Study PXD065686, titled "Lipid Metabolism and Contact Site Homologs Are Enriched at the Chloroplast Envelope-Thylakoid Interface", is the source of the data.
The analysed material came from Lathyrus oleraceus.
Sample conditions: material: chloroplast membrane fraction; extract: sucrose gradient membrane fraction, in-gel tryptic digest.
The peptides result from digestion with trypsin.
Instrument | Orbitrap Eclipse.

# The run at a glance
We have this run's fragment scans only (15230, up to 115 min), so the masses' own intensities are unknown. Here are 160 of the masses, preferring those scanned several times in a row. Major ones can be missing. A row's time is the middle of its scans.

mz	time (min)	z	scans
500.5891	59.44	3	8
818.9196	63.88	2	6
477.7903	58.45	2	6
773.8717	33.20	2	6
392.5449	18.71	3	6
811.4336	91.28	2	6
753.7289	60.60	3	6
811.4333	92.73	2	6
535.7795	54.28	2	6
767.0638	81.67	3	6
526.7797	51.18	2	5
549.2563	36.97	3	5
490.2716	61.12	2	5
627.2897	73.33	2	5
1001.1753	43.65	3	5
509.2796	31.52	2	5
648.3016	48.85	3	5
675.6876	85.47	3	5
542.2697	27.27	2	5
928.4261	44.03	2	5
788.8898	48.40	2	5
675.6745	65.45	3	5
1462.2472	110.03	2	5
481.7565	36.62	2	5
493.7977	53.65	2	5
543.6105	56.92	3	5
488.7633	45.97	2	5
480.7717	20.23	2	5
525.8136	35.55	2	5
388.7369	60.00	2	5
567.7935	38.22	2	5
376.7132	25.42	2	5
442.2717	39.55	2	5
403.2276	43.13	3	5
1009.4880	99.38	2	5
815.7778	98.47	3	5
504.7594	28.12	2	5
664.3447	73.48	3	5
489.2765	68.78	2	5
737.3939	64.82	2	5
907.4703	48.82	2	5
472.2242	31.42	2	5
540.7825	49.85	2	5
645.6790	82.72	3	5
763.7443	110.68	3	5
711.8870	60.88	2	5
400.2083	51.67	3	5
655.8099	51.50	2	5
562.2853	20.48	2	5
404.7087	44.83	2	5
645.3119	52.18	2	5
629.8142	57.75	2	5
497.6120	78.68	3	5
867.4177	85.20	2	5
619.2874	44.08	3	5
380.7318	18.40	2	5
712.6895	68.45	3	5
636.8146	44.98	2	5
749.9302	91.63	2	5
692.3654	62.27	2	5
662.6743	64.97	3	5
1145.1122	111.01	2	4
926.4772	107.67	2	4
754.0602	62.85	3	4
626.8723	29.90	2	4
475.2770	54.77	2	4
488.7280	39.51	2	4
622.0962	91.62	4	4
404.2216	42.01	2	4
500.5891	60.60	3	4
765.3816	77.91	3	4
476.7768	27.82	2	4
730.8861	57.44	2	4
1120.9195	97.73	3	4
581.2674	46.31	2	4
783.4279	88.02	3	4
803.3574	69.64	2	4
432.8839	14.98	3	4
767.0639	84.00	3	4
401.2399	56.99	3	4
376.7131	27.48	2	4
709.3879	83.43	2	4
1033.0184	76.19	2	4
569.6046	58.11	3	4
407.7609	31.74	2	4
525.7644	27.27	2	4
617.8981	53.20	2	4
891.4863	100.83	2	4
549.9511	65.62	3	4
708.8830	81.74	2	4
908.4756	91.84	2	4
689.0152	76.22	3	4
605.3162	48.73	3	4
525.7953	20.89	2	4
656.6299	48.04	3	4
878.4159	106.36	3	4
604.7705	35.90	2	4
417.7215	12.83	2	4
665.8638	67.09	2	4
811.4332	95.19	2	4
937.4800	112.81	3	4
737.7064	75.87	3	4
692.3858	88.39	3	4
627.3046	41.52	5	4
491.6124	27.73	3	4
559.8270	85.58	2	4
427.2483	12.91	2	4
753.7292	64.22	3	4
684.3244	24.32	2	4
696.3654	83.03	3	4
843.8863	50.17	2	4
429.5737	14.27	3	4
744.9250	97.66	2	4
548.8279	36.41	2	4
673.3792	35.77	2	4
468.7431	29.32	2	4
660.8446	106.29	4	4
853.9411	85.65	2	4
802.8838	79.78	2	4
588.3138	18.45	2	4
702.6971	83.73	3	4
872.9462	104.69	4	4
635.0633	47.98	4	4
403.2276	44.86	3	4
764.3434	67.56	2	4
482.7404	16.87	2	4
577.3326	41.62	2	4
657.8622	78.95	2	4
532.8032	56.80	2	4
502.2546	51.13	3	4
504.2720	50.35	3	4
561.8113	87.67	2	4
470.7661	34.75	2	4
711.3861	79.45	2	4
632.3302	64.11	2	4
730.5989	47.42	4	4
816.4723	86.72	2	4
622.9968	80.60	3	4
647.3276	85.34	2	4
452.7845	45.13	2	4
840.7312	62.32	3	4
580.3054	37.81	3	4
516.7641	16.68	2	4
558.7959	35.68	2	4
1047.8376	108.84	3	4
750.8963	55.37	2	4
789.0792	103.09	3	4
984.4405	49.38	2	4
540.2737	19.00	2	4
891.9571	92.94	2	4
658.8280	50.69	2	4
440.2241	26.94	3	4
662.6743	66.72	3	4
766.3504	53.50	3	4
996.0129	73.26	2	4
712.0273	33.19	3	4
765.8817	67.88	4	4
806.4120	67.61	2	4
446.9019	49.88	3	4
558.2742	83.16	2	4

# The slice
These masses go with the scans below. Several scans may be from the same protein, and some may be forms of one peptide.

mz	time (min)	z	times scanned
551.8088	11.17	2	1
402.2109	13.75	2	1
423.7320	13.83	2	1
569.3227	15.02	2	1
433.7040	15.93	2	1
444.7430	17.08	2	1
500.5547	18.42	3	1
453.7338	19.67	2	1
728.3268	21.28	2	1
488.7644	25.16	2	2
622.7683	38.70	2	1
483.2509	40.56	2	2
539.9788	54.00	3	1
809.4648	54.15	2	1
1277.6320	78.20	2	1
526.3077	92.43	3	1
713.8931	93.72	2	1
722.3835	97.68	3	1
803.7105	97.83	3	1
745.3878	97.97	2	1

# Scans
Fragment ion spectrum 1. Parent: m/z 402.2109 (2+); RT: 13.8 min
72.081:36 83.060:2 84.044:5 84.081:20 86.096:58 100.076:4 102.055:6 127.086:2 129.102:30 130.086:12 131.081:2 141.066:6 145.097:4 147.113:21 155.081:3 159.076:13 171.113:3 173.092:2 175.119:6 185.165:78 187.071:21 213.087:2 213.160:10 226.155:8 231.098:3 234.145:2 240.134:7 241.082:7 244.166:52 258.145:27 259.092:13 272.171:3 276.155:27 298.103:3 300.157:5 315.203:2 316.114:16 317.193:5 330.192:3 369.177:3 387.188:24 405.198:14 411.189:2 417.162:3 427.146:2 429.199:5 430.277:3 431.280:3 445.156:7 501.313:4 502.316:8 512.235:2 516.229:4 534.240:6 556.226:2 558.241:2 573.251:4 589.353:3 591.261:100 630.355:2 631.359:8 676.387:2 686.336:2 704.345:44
Best hit: VLGEEEK, 99%
Source protein: F1F0-ATPase inhibitor protein (KIW84_074404, A0A9D4ZWU1)
Matched peaks:
147.113 y_1
276.155 y_2
405.198 y_3
534.240 y_4
591.261 y_5
704.345 y_6
213.160 b_2
129.102 y_1-H2O
130.086 y_1-NH3
258.145 y_2-H2O
387.188 y_3-H2O
516.229 y_4-H2O
573.251 y_5-H2O
686.336 y_6-H2O
185.165 a_2
159.076 GE-CO internal
171.113 LG internal
187.071 GE internal
231.098 EE-CO internal
241.082 EE-H2O internal
259.092 EE internal
298.103 GEE-H2O internal
300.157 LGE internal
316.114 GEE internal
429.199 LGEE internal
445.156 GEEE internal
72.081 immonium V
84.044 immonium E-H2O
84.081 immonium K-NH3
86.096 immonium L/I
102.055 immonium E

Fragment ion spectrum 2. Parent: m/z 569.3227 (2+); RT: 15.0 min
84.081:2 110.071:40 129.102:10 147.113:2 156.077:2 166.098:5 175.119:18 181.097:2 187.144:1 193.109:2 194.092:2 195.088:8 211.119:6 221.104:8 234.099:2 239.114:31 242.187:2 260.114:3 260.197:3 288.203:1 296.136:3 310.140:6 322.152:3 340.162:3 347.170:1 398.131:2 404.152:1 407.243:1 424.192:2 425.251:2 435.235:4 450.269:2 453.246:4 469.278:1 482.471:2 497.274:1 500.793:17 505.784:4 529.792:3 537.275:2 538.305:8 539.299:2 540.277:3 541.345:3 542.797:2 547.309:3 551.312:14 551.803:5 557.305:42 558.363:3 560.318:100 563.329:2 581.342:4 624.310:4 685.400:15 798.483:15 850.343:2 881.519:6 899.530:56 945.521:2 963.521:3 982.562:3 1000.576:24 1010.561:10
Best hit: HTTLKPLGDR, 99%
Source protein: 20 kDa chaperonin, chloroplastic (KIW84_040675, A0A9D4X7V9)
Matched peaks:
175.119 y_1
347.170 y_3
557.305 y_5
685.400 y_6
798.483 y_7
899.530 y_8
450.269 y_8(2+)
1000.576 y_9
500.793 y_9(2+)
239.114 b_2
340.162 b_3
453.246 b_4
581.342 b_5
963.521 b_9
539.299 y_5-H2O
540.277 y_5-NH3
881.519 y_8-H2O
982.562 y_9-H2O
221.104 b_2-H2O
322.152 b_3-H2O
435.235 b_4-H2O
563.329 b_5-H2O
945.521 b_9-H2O
211.119 a_2
425.251 a_4
560.318 precursor-H2O(2+)
242.187 LK internal
84.081 immonium K-NH3
110.071 immonium H

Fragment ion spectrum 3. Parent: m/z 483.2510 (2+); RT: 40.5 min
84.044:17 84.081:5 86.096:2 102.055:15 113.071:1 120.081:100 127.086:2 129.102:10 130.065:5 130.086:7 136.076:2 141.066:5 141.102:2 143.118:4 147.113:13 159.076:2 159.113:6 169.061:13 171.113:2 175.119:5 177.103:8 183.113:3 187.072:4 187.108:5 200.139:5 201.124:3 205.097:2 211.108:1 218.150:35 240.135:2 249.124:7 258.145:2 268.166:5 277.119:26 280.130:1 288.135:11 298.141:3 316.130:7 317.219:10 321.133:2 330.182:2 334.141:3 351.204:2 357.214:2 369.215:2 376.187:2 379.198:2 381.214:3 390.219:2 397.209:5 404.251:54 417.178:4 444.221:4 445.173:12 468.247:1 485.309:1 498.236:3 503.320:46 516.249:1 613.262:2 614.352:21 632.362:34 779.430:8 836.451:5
Best hit: EGFEVSVAK, 99%
Source protein: dihydrolipoyl dehydrogenase (KIW84_040884, A0A9D4X8H0)
Matched peaks:
147.113 y_1
218.150 y_2
317.219 y_3
404.251 y_4
503.320 y_5
632.362 y_6
779.430 y_7
390.219 y_7(2+)
836.451 y_8
187.072 b_2
334.141 b_3
129.102 y_1-H2O
130.086 y_1-NH3
200.139 y_2-H2O
201.124 y_2-NH3
485.309 y_5-H2O
614.352 y_6-H2O
381.214 y_7-H2O(2+)
169.061 b_2-H2O
316.130 b_3-H2O
445.173 b_4-H2O
102.055 a_1
159.076 a_2
143.118 VA-CO internal
159.113 VS-CO internal
171.113 VA internal
177.103 GF-CO internal
187.108 VS internal
205.097 GF internal
240.135 SVA-H2O internal
249.124 FE-CO internal
258.145 SVA internal
277.119 FE internal
357.214 VSVA internal
376.187 FEV internal
84.044 immonium E-H2O
84.081 immonium K-NH3
120.081 immonium F

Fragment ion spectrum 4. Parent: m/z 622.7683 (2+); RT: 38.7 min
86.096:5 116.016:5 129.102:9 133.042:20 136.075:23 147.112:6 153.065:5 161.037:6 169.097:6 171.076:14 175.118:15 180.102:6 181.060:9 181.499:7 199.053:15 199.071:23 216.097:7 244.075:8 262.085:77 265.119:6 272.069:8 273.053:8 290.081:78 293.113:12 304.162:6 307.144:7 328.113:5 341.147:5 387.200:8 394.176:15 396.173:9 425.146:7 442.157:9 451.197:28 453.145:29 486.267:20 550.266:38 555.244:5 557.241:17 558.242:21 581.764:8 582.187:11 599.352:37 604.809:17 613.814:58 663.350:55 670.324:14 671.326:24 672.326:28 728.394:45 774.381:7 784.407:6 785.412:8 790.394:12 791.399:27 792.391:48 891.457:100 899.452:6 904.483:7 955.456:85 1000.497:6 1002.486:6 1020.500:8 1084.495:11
Best hit: C[Carbamidomethyl]EYELVM[Oxidation]ER, 99%
Source protein: NADH dehydrogenase [ubiquinone] 1 beta subcomplex subunit 7 (KIW84_066230, A0A9D5A8C7)
Matched peaks:
175.118 y_1
304.162 y_2
451.197 y_3
550.266 y_4
663.350 y_5
792.391 y_6
955.456 y_7
1084.495 y_8
290.081 b_2
453.145 b_3
582.187 b_4
387.200 y_3-CH4SO
486.267 y_4-CH4SO
599.352 y_5-CH4SO
728.394 y_6-CH4SO
774.381 y_6-H2O
891.457 y_7-CH4SO
1020.500 y_8-CH4SO
272.069 b_2-H2O
133.042 a_1
262.085 a_2
425.146 a_3
265.119 EY-CO internal
293.113 EY internal
86.096 immonium L/I
136.075 immonium Y

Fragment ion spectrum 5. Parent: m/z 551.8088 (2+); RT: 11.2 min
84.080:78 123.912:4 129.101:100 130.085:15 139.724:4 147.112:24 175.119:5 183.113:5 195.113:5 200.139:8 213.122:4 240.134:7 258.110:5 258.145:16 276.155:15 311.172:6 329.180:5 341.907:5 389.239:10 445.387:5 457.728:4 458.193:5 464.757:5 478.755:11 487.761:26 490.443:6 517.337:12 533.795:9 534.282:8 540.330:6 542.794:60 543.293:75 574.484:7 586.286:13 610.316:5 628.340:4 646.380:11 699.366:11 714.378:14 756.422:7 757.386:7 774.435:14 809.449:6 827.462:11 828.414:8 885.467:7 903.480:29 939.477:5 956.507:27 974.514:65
Best hit: KAEQEKLEK, 99%
Source protein: F1F0-ATPase inhibitor protein (KIW84_074404, A0A9D4ZWU1)
Matched peaks:
147.112 y_1
276.155 y_2
389.239 y_3
517.337 y_4
646.380 y_5
774.435 y_6
903.480 y_7
974.514 y_8
487.761 y_8(2+)
200.139 b_2
329.180 b_3
586.286 b_5
714.378 b_6
827.462 b_7
956.507 b_8
478.755 b_8(2+)
129.101 y_1-H2O
130.085 y_1-NH3
258.145 y_2-H2O
756.422 y_6-H2O
885.467 y_7-H2O
183.113 b_2-NH3
311.172 b_3-H2O
809.449 b_7-H2O
939.477 b_8-NH3
543.293 precursor-NH3(2+)
258.110 EQ internal
84.080 immonium K-NH3

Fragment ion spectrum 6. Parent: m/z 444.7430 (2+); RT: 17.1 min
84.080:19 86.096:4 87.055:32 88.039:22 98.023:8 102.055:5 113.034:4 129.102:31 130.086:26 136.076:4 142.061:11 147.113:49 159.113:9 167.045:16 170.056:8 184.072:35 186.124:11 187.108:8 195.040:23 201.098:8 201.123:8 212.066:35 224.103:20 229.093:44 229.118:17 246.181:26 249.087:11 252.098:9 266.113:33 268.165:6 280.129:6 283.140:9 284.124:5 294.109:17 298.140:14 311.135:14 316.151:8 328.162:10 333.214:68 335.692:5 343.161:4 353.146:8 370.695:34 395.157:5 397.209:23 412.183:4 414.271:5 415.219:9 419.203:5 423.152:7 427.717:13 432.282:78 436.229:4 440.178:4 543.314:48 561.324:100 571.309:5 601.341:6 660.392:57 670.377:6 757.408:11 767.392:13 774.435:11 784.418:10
Best hit: NNVEVSVK, 99%
Source protein: 20 kDa chaperonin, chloroplastic (KIW84_040675, A0A9D4X7V9)
Matched peaks:
147.113 y_1
246.181 y_2
333.214 y_3
432.282 y_4
561.324 y_5
660.392 y_6
774.435 y_7
229.093 b_2
328.162 b_3
129.102 y_1-H2O
130.086 y_1-NH3
414.271 y_4-H2O
543.314 y_5-H2O
757.408 y_7-NH3
212.066 b_2-NH3
311.135 b_3-NH3
440.178 b_4-NH3
87.055 a_1
201.098 a_2
436.229 precursor-NH3(2+)
159.113 VS-CO internal
187.108 VS internal
201.123 VE-CO internal
229.118 VE internal
298.140 EVS-H2O internal
316.151 EVS internal
343.161 NVE internal
415.219 VEVS internal
84.080 immonium K-NH3
102.055 immonium E

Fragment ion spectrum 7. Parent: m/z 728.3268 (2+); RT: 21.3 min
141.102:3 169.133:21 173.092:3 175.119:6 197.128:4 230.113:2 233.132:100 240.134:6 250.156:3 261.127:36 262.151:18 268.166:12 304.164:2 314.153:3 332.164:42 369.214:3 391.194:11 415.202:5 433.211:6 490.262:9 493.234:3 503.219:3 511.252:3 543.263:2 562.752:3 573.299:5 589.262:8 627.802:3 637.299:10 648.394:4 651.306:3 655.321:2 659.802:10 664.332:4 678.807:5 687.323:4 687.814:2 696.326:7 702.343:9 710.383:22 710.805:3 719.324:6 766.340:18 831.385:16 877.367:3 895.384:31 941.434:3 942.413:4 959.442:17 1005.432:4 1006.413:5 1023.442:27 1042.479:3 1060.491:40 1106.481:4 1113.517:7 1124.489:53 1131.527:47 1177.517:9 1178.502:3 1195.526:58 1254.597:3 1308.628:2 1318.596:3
Best hit: M[Oxidation]IATQEEM[Oxidation]VESR, 99%
Source protein: NADH dehydrogenase [ubiquinone] 1 beta subcomplex subunit 7 (KIW84_066230, A0A9D5A8C7)
Matched peaks:
175.119 y_1
262.151 y_2
391.194 y_3
490.262 y_4
637.299 y_5
766.340 y_6
895.384 y_7
1023.442 y_8
1124.489 y_9
562.752 y_9(2+)
1195.526 y_10
261.127 b_2
332.164 b_3
433.211 b_4
573.299 y_5-CH4SO
702.343 y_6-CH4SO
831.385 y_7-CH4SO
877.367 y_7-H2O
959.442 y_8-CH4SO
1005.432 y_8-H2O
1006.413 y_8-NH3
503.219 y_8-H2O(2+)
1060.491 y_9-CH4SO
1106.481 y_9-H2O
1131.527 y_10-CH4SO
1177.517 y_10-H2O
1178.502 y_10-NH3
589.262 y_10-H2O(2+)
197.128 b_2-CH4SO
268.166 b_3-CH4SO
314.153 b_3-H2O
369.214 b_4-CH4SO
415.202 b_4-H2O
543.263 b_5-H2O
233.132 a_2
696.326 precursor-CH4SO(2+)
719.324 precursor-H2O(2+)
173.092 AT internal
230.113 TQ internal

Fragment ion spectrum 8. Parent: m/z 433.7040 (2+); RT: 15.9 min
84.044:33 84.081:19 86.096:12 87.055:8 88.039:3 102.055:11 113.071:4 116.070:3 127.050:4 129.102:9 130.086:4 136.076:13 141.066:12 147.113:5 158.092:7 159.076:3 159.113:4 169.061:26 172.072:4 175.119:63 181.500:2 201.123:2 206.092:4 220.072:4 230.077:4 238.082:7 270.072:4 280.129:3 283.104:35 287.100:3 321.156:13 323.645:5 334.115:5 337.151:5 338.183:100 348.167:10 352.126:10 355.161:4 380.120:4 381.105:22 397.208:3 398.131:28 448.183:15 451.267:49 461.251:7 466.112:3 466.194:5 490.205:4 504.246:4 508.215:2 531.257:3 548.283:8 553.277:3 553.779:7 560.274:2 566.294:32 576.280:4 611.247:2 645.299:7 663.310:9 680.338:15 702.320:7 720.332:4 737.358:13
Best hit: EGNDLYR, 99%
Source protein: ATP synthase subunit beta (KIW84_065960, A0A9D4WEE2)
Matched peaks:
175.119 y_1
338.183 y_2
451.267 y_3
566.294 y_4
680.338 y_5
737.358 y_6
158.092 y_1-NH3
321.156 y_2-NH3
548.283 y_4-H2O
663.310 y_5-NH3
720.332 y_6-NH3
169.061 b_2-H2O
283.104 b_3-H2O
398.131 b_4-H2O
102.055 a_1
159.076 a_2
172.072 GN internal
230.077 ND internal
287.100 GND internal
84.044 immonium E-H2O
86.096 immonium L/I
87.055 immonium N
88.039 immonium D
136.076 immonium Y

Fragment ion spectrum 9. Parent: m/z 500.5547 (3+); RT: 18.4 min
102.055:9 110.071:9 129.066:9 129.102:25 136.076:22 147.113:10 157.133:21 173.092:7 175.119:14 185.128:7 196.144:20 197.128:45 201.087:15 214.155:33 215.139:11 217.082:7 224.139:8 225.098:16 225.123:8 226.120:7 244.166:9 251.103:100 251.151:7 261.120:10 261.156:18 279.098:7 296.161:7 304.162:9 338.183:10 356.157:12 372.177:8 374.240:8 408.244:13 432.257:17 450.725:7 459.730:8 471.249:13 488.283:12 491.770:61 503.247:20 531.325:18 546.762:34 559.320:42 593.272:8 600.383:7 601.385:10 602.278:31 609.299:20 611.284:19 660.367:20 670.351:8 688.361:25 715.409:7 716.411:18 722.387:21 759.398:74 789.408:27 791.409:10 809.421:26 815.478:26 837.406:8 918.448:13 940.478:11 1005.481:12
Best hit: DYESSEEEVKER, 99%
Source protein: Uncharacterized protein (KIW84_073633, A0A9D4VP79)
Matched peaks:
175.119 y_1
304.162 y_2
432.257 y_3
531.325 y_4
660.367 y_5
789.408 y_6
918.448 y_7
459.730 y_7(2+)
1005.481 y_8
503.247 y_8(2+)
546.762 y_9(2+)
611.284 y_10(2+)
279.098 b_2
450.725 y_7-H2O(2+)
602.278 y_10-H2O(2+)
251.103 a_2
102.055 immonium E
136.076 immonium Y

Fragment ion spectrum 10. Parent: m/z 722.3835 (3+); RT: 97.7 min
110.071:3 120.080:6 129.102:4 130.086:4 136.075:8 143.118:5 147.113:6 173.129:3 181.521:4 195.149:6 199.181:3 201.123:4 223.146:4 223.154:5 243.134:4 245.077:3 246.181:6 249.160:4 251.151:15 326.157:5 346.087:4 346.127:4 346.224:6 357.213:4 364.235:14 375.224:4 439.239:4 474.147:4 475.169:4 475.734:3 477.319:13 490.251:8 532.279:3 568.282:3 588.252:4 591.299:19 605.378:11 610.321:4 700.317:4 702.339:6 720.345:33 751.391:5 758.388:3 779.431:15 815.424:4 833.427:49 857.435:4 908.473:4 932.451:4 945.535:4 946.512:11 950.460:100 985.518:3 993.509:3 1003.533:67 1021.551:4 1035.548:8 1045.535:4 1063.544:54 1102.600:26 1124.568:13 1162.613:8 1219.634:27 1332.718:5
Best hit: HLILQDDDIVGILETDEVK, 99%
Source protein: 20 kDa chaperonin, chloroplastic (KIW84_040675, A0A9D4X7V9)
Matched peaks:
147.113 y_1
246.181 y_2
375.224 y_3
490.251 y_4
591.299 y_5
720.345 y_6
833.427 y_7
946.512 y_8
1003.533 y_9
1102.600 y_10
251.151 b_2
364.235 b_3
477.319 b_4
605.378 b_5
950.460 b_8
475.734 b_8(2+)
1063.544 b_9
532.279 b_9(2+)
1162.613 b_10
1219.634 b_11
610.321 b_11(2+)
1332.718 b_12
129.102 y_1-H2O
130.086 y_1-NH3
357.213 y_3-H2O
702.339 y_6-H2O
985.518 y_9-H2O
346.224 b_3-H2O
932.451 b_8-H2O
1045.535 b_9-H2O
223.154 a_2
1035.548 a_9
243.134 LE internal
245.077 DE internal
346.087 DDD internal
346.127 ETD internal
474.147 QDDD internal
475.169 ETDE internal
110.071 immonium H

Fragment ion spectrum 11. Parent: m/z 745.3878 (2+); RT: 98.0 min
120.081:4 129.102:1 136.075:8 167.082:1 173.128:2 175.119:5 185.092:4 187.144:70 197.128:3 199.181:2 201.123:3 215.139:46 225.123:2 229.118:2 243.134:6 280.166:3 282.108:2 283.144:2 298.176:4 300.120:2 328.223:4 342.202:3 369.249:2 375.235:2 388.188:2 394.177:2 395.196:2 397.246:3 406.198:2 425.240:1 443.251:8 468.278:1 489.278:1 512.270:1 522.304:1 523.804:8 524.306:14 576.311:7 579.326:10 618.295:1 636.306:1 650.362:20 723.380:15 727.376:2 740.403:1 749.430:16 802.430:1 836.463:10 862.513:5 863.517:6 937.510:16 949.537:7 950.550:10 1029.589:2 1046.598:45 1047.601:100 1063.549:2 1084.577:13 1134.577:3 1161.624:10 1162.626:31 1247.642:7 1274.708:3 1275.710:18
Best hit: ELYFTLFSNVTR, 99%
Source protein: PsbQ-like protein 3, chloroplastic (KIW84_054141, A0A9D5AHS7)
Matched peaks:
175.119 y_1
375.235 y_3
489.278 y_4
576.311 y_5
723.380 y_6
836.463 y_7
937.510 y_8
1084.577 y_9
1247.642 y_10
243.134 b_2
406.198 b_3
225.123 b_2-H2O
388.188 b_3-H2O
636.306 b_5-H2O
215.139 a_2
120.081 immonium F
136.075 immonium Y
Probable co-eluting peptide: TLLDPSLVAGFTVR, charge 2, m/z 744.92; its peaks: b_3 328.223, b_4 443.251, y_4 522.304, y_5 579.326, y_6 650.362, y_7 749.430, y_8 862.513, y_10 1046.598, y_11 1161.624, y_12 1274.708

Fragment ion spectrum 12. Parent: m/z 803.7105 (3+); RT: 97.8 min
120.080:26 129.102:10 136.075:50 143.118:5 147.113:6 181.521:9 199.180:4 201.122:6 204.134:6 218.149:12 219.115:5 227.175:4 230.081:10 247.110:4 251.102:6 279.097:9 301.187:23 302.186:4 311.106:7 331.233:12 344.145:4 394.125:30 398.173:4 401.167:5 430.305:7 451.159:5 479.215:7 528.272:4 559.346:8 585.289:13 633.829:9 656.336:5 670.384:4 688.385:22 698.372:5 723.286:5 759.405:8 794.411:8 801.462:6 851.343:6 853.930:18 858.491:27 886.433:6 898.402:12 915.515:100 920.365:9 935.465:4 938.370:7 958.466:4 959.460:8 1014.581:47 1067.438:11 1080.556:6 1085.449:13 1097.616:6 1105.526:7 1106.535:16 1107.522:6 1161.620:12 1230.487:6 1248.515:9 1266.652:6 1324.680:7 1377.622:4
Best hit: YDDLSEQSFYM[Oxidation]VGGIEEVIAK, 99%
Source protein: ATP synthase subunit beta (KIW84_065960, A0A9D4WEE2)
Matched peaks:
147.113 y_1
218.149 y_2
331.233 y_3
430.305 y_4
559.346 y_5
688.385 y_6
801.462 y_7
858.491 y_8
915.515 y_9
1014.581 y_10
1161.620 y_11
1324.680 y_12
279.097 b_2
394.125 b_3
723.286 b_6
851.343 b_7
938.370 b_8
1085.449 b_9
1248.515 b_10
129.102 y_1-H2O
201.122 y_2-NH3
670.384 y_6-H2O
1097.616 y_11-CH4SO
920.365 b_8-H2O
1067.438 b_9-H2O
1230.487 b_10-H2O
251.102 a_2
219.115 M[Oxidation]V-CO internal
247.110 M[Oxidation]V internal
311.106 YM[Oxidation] internal
344.145 DDL internal
398.173 SFY internal
120.080 immonium F
136.075 immonium Y

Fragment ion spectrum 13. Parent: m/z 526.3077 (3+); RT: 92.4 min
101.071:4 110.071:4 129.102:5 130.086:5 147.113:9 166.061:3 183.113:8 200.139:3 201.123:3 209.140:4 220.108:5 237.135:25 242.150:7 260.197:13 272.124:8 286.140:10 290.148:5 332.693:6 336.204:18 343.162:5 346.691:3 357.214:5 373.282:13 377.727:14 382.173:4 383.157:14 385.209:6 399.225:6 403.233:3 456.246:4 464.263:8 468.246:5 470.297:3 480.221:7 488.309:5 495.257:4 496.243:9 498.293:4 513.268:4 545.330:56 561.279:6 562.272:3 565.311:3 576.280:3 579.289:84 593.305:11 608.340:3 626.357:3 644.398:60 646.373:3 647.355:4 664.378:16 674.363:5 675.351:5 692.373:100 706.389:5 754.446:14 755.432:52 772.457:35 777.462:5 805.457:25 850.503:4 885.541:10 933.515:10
Best hit: VHVQDLLQVGDLLK, 99%
Source protein: PsbQ-like protein 3, chloroplastic (KIW84_054141, A0A9D5AHS7)
Matched peaks:
147.113 y_1
260.197 y_2
373.282 y_3
488.309 y_4
545.330 y_5
644.398 y_6
772.457 y_7
885.541 y_8
237.135 b_2
336.204 b_3
464.263 b_4
579.289 b_5
290.148 b_5(2+)
692.373 b_6
346.691 b_6(2+)
805.457 b_7
403.233 b_7(2+)
933.515 b_8
129.102 y_1-H2O
130.086 y_1-NH3
470.297 y_4-H2O
754.446 y_7-H2O
755.432 y_7-NH3
377.727 y_7-H2O(2+)
561.279 b_5-H2O
674.363 b_6-H2O
675.351 b_6-NH3
209.140 a_2
664.378 a_6
777.462 a_7
242.150 LQ internal
272.124 VGD internal
286.140 GDL internal
343.162 VQD internal
385.209 VGDL internal
399.225 GDLL internal
456.246 VQDL internal
480.221 HVQD internal
101.071 immonium Q
110.071 immonium H

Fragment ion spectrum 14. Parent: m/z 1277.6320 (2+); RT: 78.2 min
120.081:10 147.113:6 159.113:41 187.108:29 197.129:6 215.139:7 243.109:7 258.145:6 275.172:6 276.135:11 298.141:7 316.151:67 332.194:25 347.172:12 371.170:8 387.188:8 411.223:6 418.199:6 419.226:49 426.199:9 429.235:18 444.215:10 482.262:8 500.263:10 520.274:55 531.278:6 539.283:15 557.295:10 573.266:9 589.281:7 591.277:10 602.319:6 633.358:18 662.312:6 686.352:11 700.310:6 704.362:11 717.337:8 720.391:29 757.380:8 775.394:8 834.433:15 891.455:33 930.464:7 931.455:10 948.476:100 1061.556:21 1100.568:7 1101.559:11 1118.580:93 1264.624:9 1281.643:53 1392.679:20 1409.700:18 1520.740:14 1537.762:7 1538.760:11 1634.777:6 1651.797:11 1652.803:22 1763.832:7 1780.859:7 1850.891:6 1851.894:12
Best hit: SVEIAGFAQNQQYGLGGNSLTSGQK, 99%
Source protein: Rubredoxin-like domain-containing protein (KIW84_051357, A0A9D5ADT6)
Matched peaks:
147.113 y_1
275.172 y_2
332.194 y_3
419.226 y_4
520.274 y_5
633.358 y_6
720.391 y_7
834.433 y_8
891.455 y_9
948.476 y_10
1061.556 y_11
1118.580 y_12
1281.643 y_13
1409.700 y_14
1537.762 y_15
1651.797 y_16
1850.891 y_18
187.108 b_2
316.151 b_3
429.235 b_4
557.295 b_6
704.362 b_7
775.394 b_8
258.145 y_2-NH3
930.464 y_10-H2O
931.455 y_10-NH3
1100.568 y_12-H2O
1101.559 y_12-NH3
1264.624 y_13-NH3
1392.679 y_14-NH3
1520.740 y_15-NH3
1634.777 y_16-NH3
298.141 b_3-H2O
411.223 b_4-H2O
482.262 b_5-H2O
539.283 b_6-H2O
686.352 b_7-H2O
159.113 a_2
197.129 LT-H2O internal
215.139 LT internal
243.109 QN internal
276.135 AGF internal
347.172 FAQ internal
371.170 QNQ internal
120.081 immonium F
1538.760 y_15 M+1
1652.803 y_16 M+1
1851.894 y_18 M+1

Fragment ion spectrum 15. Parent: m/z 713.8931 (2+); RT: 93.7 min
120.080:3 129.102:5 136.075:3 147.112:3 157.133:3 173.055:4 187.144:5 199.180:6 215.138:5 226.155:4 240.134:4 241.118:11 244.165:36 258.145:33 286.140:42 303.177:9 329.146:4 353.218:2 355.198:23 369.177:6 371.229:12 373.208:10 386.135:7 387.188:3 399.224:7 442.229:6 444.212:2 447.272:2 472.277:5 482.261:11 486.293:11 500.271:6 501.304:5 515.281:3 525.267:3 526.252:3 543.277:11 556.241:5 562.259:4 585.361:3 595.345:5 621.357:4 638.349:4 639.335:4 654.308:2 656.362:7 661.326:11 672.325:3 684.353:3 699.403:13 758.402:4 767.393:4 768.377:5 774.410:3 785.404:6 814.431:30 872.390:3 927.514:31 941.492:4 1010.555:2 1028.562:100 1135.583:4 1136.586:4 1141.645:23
Best hit: ISEGIDNVLLPEK, 75%; alternatively ISEGIDNVLLEPK, 10%; alternatively something unlisted, 15%
Source protein: Chorein N-terminal domain-containing protein (KIW84_073564, A0A9D4VPU8), if the peptide is right
Matched peaks (best match):
147.112 y_1
373.208 y_3
486.293 y_4
927.514 y_8
387.188 b_4
500.271 b_5
941.492 b_9
129.102 y_1-H2O
258.145 y_2-H2O
355.198 y_3-H2O
369.177 b_4-H2O
482.261 b_5-H2O
472.277 a_5
286.140 GID internal
329.146 DNV internal
442.229 IDNV internal

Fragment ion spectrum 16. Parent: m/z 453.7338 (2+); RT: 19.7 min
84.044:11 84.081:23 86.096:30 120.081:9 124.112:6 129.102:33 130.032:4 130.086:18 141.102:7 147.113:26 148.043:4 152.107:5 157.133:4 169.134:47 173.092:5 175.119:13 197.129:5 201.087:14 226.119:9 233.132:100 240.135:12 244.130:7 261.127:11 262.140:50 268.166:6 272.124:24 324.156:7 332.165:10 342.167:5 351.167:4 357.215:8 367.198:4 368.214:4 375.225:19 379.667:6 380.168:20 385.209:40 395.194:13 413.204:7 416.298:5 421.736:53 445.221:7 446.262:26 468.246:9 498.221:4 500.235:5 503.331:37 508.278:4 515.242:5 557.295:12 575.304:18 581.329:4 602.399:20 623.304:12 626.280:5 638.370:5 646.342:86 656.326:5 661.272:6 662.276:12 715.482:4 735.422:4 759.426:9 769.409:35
Best hit: M[Oxidation]IAEAIDK, 99%
Source protein: RuBisCO large subunit-binding protein subunit alpha, chloroplastic (P08926)
Matched peaks:
147.113 y_1
262.140 y_2
375.225 y_3
446.262 y_4
575.304 y_5
646.342 y_6
759.426 y_7
261.127 b_2
332.165 b_3
129.102 y_1-H2O
130.086 y_1-NH3
244.130 y_2-H2O
357.215 y_3-H2O
557.295 y_5-H2O
197.129 b_2-CH4SO
268.166 b_3-CH4SO
468.246 b_5-CH4SO
581.329 b_6-CH4SO
233.132 a_2
421.736 precursor-CH4SO(2+)
445.221 precursor-NH3(2+)
173.092 AE-CO internal
201.087 AE internal
272.124 AEA internal
385.209 IAEA internal
84.044 immonium E-H2O
84.081 immonium K-NH3
86.096 immonium L/I

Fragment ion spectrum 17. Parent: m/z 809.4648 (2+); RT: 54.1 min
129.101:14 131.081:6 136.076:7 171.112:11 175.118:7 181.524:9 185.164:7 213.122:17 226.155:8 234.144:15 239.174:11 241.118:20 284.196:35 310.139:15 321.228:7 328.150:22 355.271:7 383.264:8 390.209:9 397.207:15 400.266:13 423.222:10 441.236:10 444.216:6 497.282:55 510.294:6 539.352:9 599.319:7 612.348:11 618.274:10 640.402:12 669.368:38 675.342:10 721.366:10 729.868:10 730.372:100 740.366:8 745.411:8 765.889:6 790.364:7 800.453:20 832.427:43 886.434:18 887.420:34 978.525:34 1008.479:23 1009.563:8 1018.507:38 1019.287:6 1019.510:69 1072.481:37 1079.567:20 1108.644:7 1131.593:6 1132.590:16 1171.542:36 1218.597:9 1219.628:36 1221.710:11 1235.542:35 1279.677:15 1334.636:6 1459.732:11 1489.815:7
Best hit: KPLSITPGNTVLYSK, 99%
Source protein: 20 kDa chaperonin, chloroplastic (KIW84_040675, A0A9D4X7V9)
Matched peaks:
234.144 y_2
397.207 y_3
510.294 y_4
441.236 y_8(2+)
978.525 y_9
1079.567 y_10
1279.677 y_12
1489.815 y_14
745.411 y_14(2+)
226.155 b_2
539.352 b_5
640.402 b_6
1009.563 b_10
1108.644 b_11
1221.710 b_12
129.101 y_1-H2O
321.228 b_3-H2O
800.453 precursor-H2O(2+)
136.076 immonium Y

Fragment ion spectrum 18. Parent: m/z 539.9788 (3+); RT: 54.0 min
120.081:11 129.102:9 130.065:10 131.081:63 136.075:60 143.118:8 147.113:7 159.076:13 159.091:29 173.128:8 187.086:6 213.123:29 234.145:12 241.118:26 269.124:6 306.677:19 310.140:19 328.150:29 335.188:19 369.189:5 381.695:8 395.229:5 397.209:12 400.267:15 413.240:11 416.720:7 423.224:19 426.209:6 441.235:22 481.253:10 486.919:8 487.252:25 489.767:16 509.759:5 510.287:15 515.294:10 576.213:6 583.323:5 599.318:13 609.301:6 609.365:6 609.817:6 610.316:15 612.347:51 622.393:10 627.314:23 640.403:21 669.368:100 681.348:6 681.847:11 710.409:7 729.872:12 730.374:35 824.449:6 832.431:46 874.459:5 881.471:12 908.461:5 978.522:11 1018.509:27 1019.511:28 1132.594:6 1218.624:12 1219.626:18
The same neutral mass as scan 17, in a different charge state and at about the same time. Recurring here: that scan's b_6, y_2, y_3, y_4, y_8(2+) and y_9.
Best hit: KPLSITPGNTVLYSK, 99%
Source protein: 20 kDa chaperonin, chloroplastic (KIW84_040675, A0A9D4X7V9)
Matched peaks:
147.113 y_1
234.145 y_2
397.209 y_3
510.287 y_4
609.365 y_5
710.409 y_6
824.449 y_7
881.471 y_8
441.235 y_8(2+)
978.522 y_9
489.767 y_9(2+)
640.403 b_6
129.102 y_1-H2O
481.253 y_9-NH3(2+)
622.393 b_6-H2O
269.124 PGN internal
136.075 immonium Y

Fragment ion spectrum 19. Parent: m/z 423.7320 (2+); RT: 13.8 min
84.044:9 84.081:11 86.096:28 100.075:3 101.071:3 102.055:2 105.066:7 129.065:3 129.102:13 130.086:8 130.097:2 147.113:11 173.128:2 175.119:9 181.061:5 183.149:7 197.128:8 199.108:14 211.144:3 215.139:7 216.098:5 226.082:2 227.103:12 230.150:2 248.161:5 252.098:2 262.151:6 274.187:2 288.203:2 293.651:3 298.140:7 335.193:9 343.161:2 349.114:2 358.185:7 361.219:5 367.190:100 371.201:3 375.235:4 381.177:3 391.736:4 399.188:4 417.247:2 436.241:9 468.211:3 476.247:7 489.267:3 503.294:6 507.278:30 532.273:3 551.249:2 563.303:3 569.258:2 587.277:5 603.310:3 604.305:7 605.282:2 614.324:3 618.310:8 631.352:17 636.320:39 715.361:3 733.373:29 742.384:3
Best hit: LPEATSTK, 99%
Source protein: Uncharacterized protein (KIW84_073633, A0A9D4VP79)
Matched peaks:
147.113 y_1
248.161 y_2
335.193 y_3
436.241 y_4
507.278 y_5
636.320 y_6
733.373 y_7
367.190 y_7(2+)
211.144 b_2
129.102 y_1-H2O
130.086 y_1-NH3
230.150 y_2-H2O
489.267 y_5-H2O
618.310 y_6-H2O
715.361 y_7-H2O
358.185 y_7-H2O(2+)
183.149 a_2
199.108 PE-CO internal
227.103 PE internal
298.140 PEA internal
399.188 PEAT internal
84.044 immonium E-H2O
84.081 immonium K-NH3
86.096 immonium L/I
102.055 immonium E

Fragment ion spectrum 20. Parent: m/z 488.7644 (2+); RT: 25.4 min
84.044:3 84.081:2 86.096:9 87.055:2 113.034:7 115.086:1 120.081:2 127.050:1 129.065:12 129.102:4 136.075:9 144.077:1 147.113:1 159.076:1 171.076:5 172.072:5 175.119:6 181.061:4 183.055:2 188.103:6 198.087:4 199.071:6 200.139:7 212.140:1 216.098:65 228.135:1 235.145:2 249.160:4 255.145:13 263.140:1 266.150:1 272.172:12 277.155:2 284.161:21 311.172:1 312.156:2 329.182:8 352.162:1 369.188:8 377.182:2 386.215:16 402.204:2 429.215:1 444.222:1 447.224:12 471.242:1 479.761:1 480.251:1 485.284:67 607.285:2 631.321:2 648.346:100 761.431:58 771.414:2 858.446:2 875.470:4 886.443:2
Best hit: TNIYVNPR, 99%
Source protein: Transmembrane protein (KIW84_040487, A0A9D4XA49)
Matched peaks:
175.119 y_1
272.172 y_2
386.215 y_3
485.284 y_4
648.346 y_5
761.431 y_6
875.470 y_7
216.098 b_2
329.182 b_3
255.145 y_2-NH3
369.188 y_3-NH3
631.321 y_5-NH3
858.446 y_7-NH3
198.087 b_2-H2O
199.071 b_2-NH3
311.172 b_3-H2O
312.156 b_3-NH3
188.103 a_2
479.761 precursor-H2O(2+)
480.251 precursor-NH3(2+)
200.139 NI-CO internal
228.135 NI internal
235.145 YV-CO internal
249.160 IY-CO internal
263.140 YV internal
277.155 IY internal
377.182 YVN internal
86.096 immonium L/I
87.055 immonium N
136.075 immonium Y

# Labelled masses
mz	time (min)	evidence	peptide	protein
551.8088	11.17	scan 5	KAEQEKLEK	F1F0-ATPase inhibitor protein (A0A9D4ZWU1)
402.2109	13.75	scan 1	VLGEEEK	F1F0-ATPase inhibitor protein (A0A9D4ZWU1)
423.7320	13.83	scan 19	LPEATSTK	Uncharacterized protein (A0A9D4VP79)
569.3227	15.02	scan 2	HTTLKPLGDR	20 kDa chaperonin, chloroplastic (A0A9D4X7V9)
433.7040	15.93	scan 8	EGNDLYR	ATP synthase subunit beta (A0A9D4WEE2)
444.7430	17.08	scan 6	NNVEVSVK	20 kDa chaperonin, chloroplastic (A0A9D4X7V9)
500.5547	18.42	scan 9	DYESSEEEVKER	Uncharacterized protein (A0A9D4VP79)
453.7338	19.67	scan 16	M[Oxidation]IAEAIDK	RuBisCO large subunit-binding protein subunit alpha, chloroplastic (P08926)
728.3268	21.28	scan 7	M[Oxidation]IATQEEM[Oxidation]VESR	NADH dehydrogenase [ubiquinone] 1 beta subcomplex subunit 7 (A0A9D5A8C7)
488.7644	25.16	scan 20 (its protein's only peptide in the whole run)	TNIYVNPR	Transmembrane protein (A0A9D4XA49) (rests on one peptide)
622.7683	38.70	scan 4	C[Carbamidomethyl]EYELVM[Oxidation]ER	NADH dehydrogenase [ubiquinone] 1 beta subcomplex subunit 7 (A0A9D5A8C7)
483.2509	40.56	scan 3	EGFEVSVAK	dihydrolipoyl dehydrogenase (A0A9D4X8H0)
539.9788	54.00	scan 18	KPLSITPGNTVLYSK	20 kDa chaperonin, chloroplastic (A0A9D4X7V9)
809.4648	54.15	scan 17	KPLSITPGNTVLYSK	20 kDa chaperonin, chloroplastic (A0A9D4X7V9)
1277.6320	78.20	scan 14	SVEIAGFAQNQQYGLGGNSLTSGQK	Rubredoxin-like domain-containing protein (A0A9D5ADT6)
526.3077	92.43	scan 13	VHVQDLLQVGDLLK	PsbQ-like protein 3, chloroplastic (A0A9D5AHS7)
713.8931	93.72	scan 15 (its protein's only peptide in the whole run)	ISEGIDNVLLPEK (uncertain)	Chorein N-terminal domain-containing protein (A0A9D4VPU8), if the peptide is right (rests on one peptide)
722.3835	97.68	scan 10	HLILQDDDIVGILETDEVK	20 kDa chaperonin, chloroplastic (A0A9D4X7V9)
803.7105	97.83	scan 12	YDDLSEQSFYM[Oxidation]VGGIEEVIAK	ATP synthase subunit beta (A0A9D4WEE2)
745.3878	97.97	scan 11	ELYFTLFSNVTR	PsbQ-like protein 3, chloroplastic (A0A9D5AHS7)

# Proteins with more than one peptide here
- Scans 1 and 5: 2 peptides of F1F0-ATPase inhibitor protein (KIW84_074404, A0A9D4ZWU1). These scans cover residues 22-28 and 37-45 of its 119 residues.
- Scans 2, 6, 10, 17 and 18: 4 peptides of 20 kDa chaperonin, chloroplastic (KIW84_040675, A0A9D4X7V9). These scans cover residues 59-68, 111-118, 140-158 and 212-226 of its 253 residues.
- Scans 4 and 7: 2 peptides of NADH dehydrogenase [ubiquinone] 1 beta subcomplex subunit 7 (KIW84_066230, A0A9D5A8C7). These scans cover residues 10-21 and 61-69 of its 102 residues.
- Scans 8 and 12: 2 peptides of ATP synthase subunit beta (KIW84_065960, A0A9D4WEE2). These scans cover residues 281-287 and 540-560 of its 573 residues.
- Scans 9 and 19: 2 peptides of Uncharacterized protein (KIW84_073633, A0A9D4VP79). These scans cover residues 294-305 and 332-339 of its 341 residues.
- Scans 11 and 13: 2 peptides of PsbQ-like protein 3, chloroplastic (KIW84_054141, A0A9D5AHS7). These scans cover residues 83-96 and 135-146 of its 177 residues.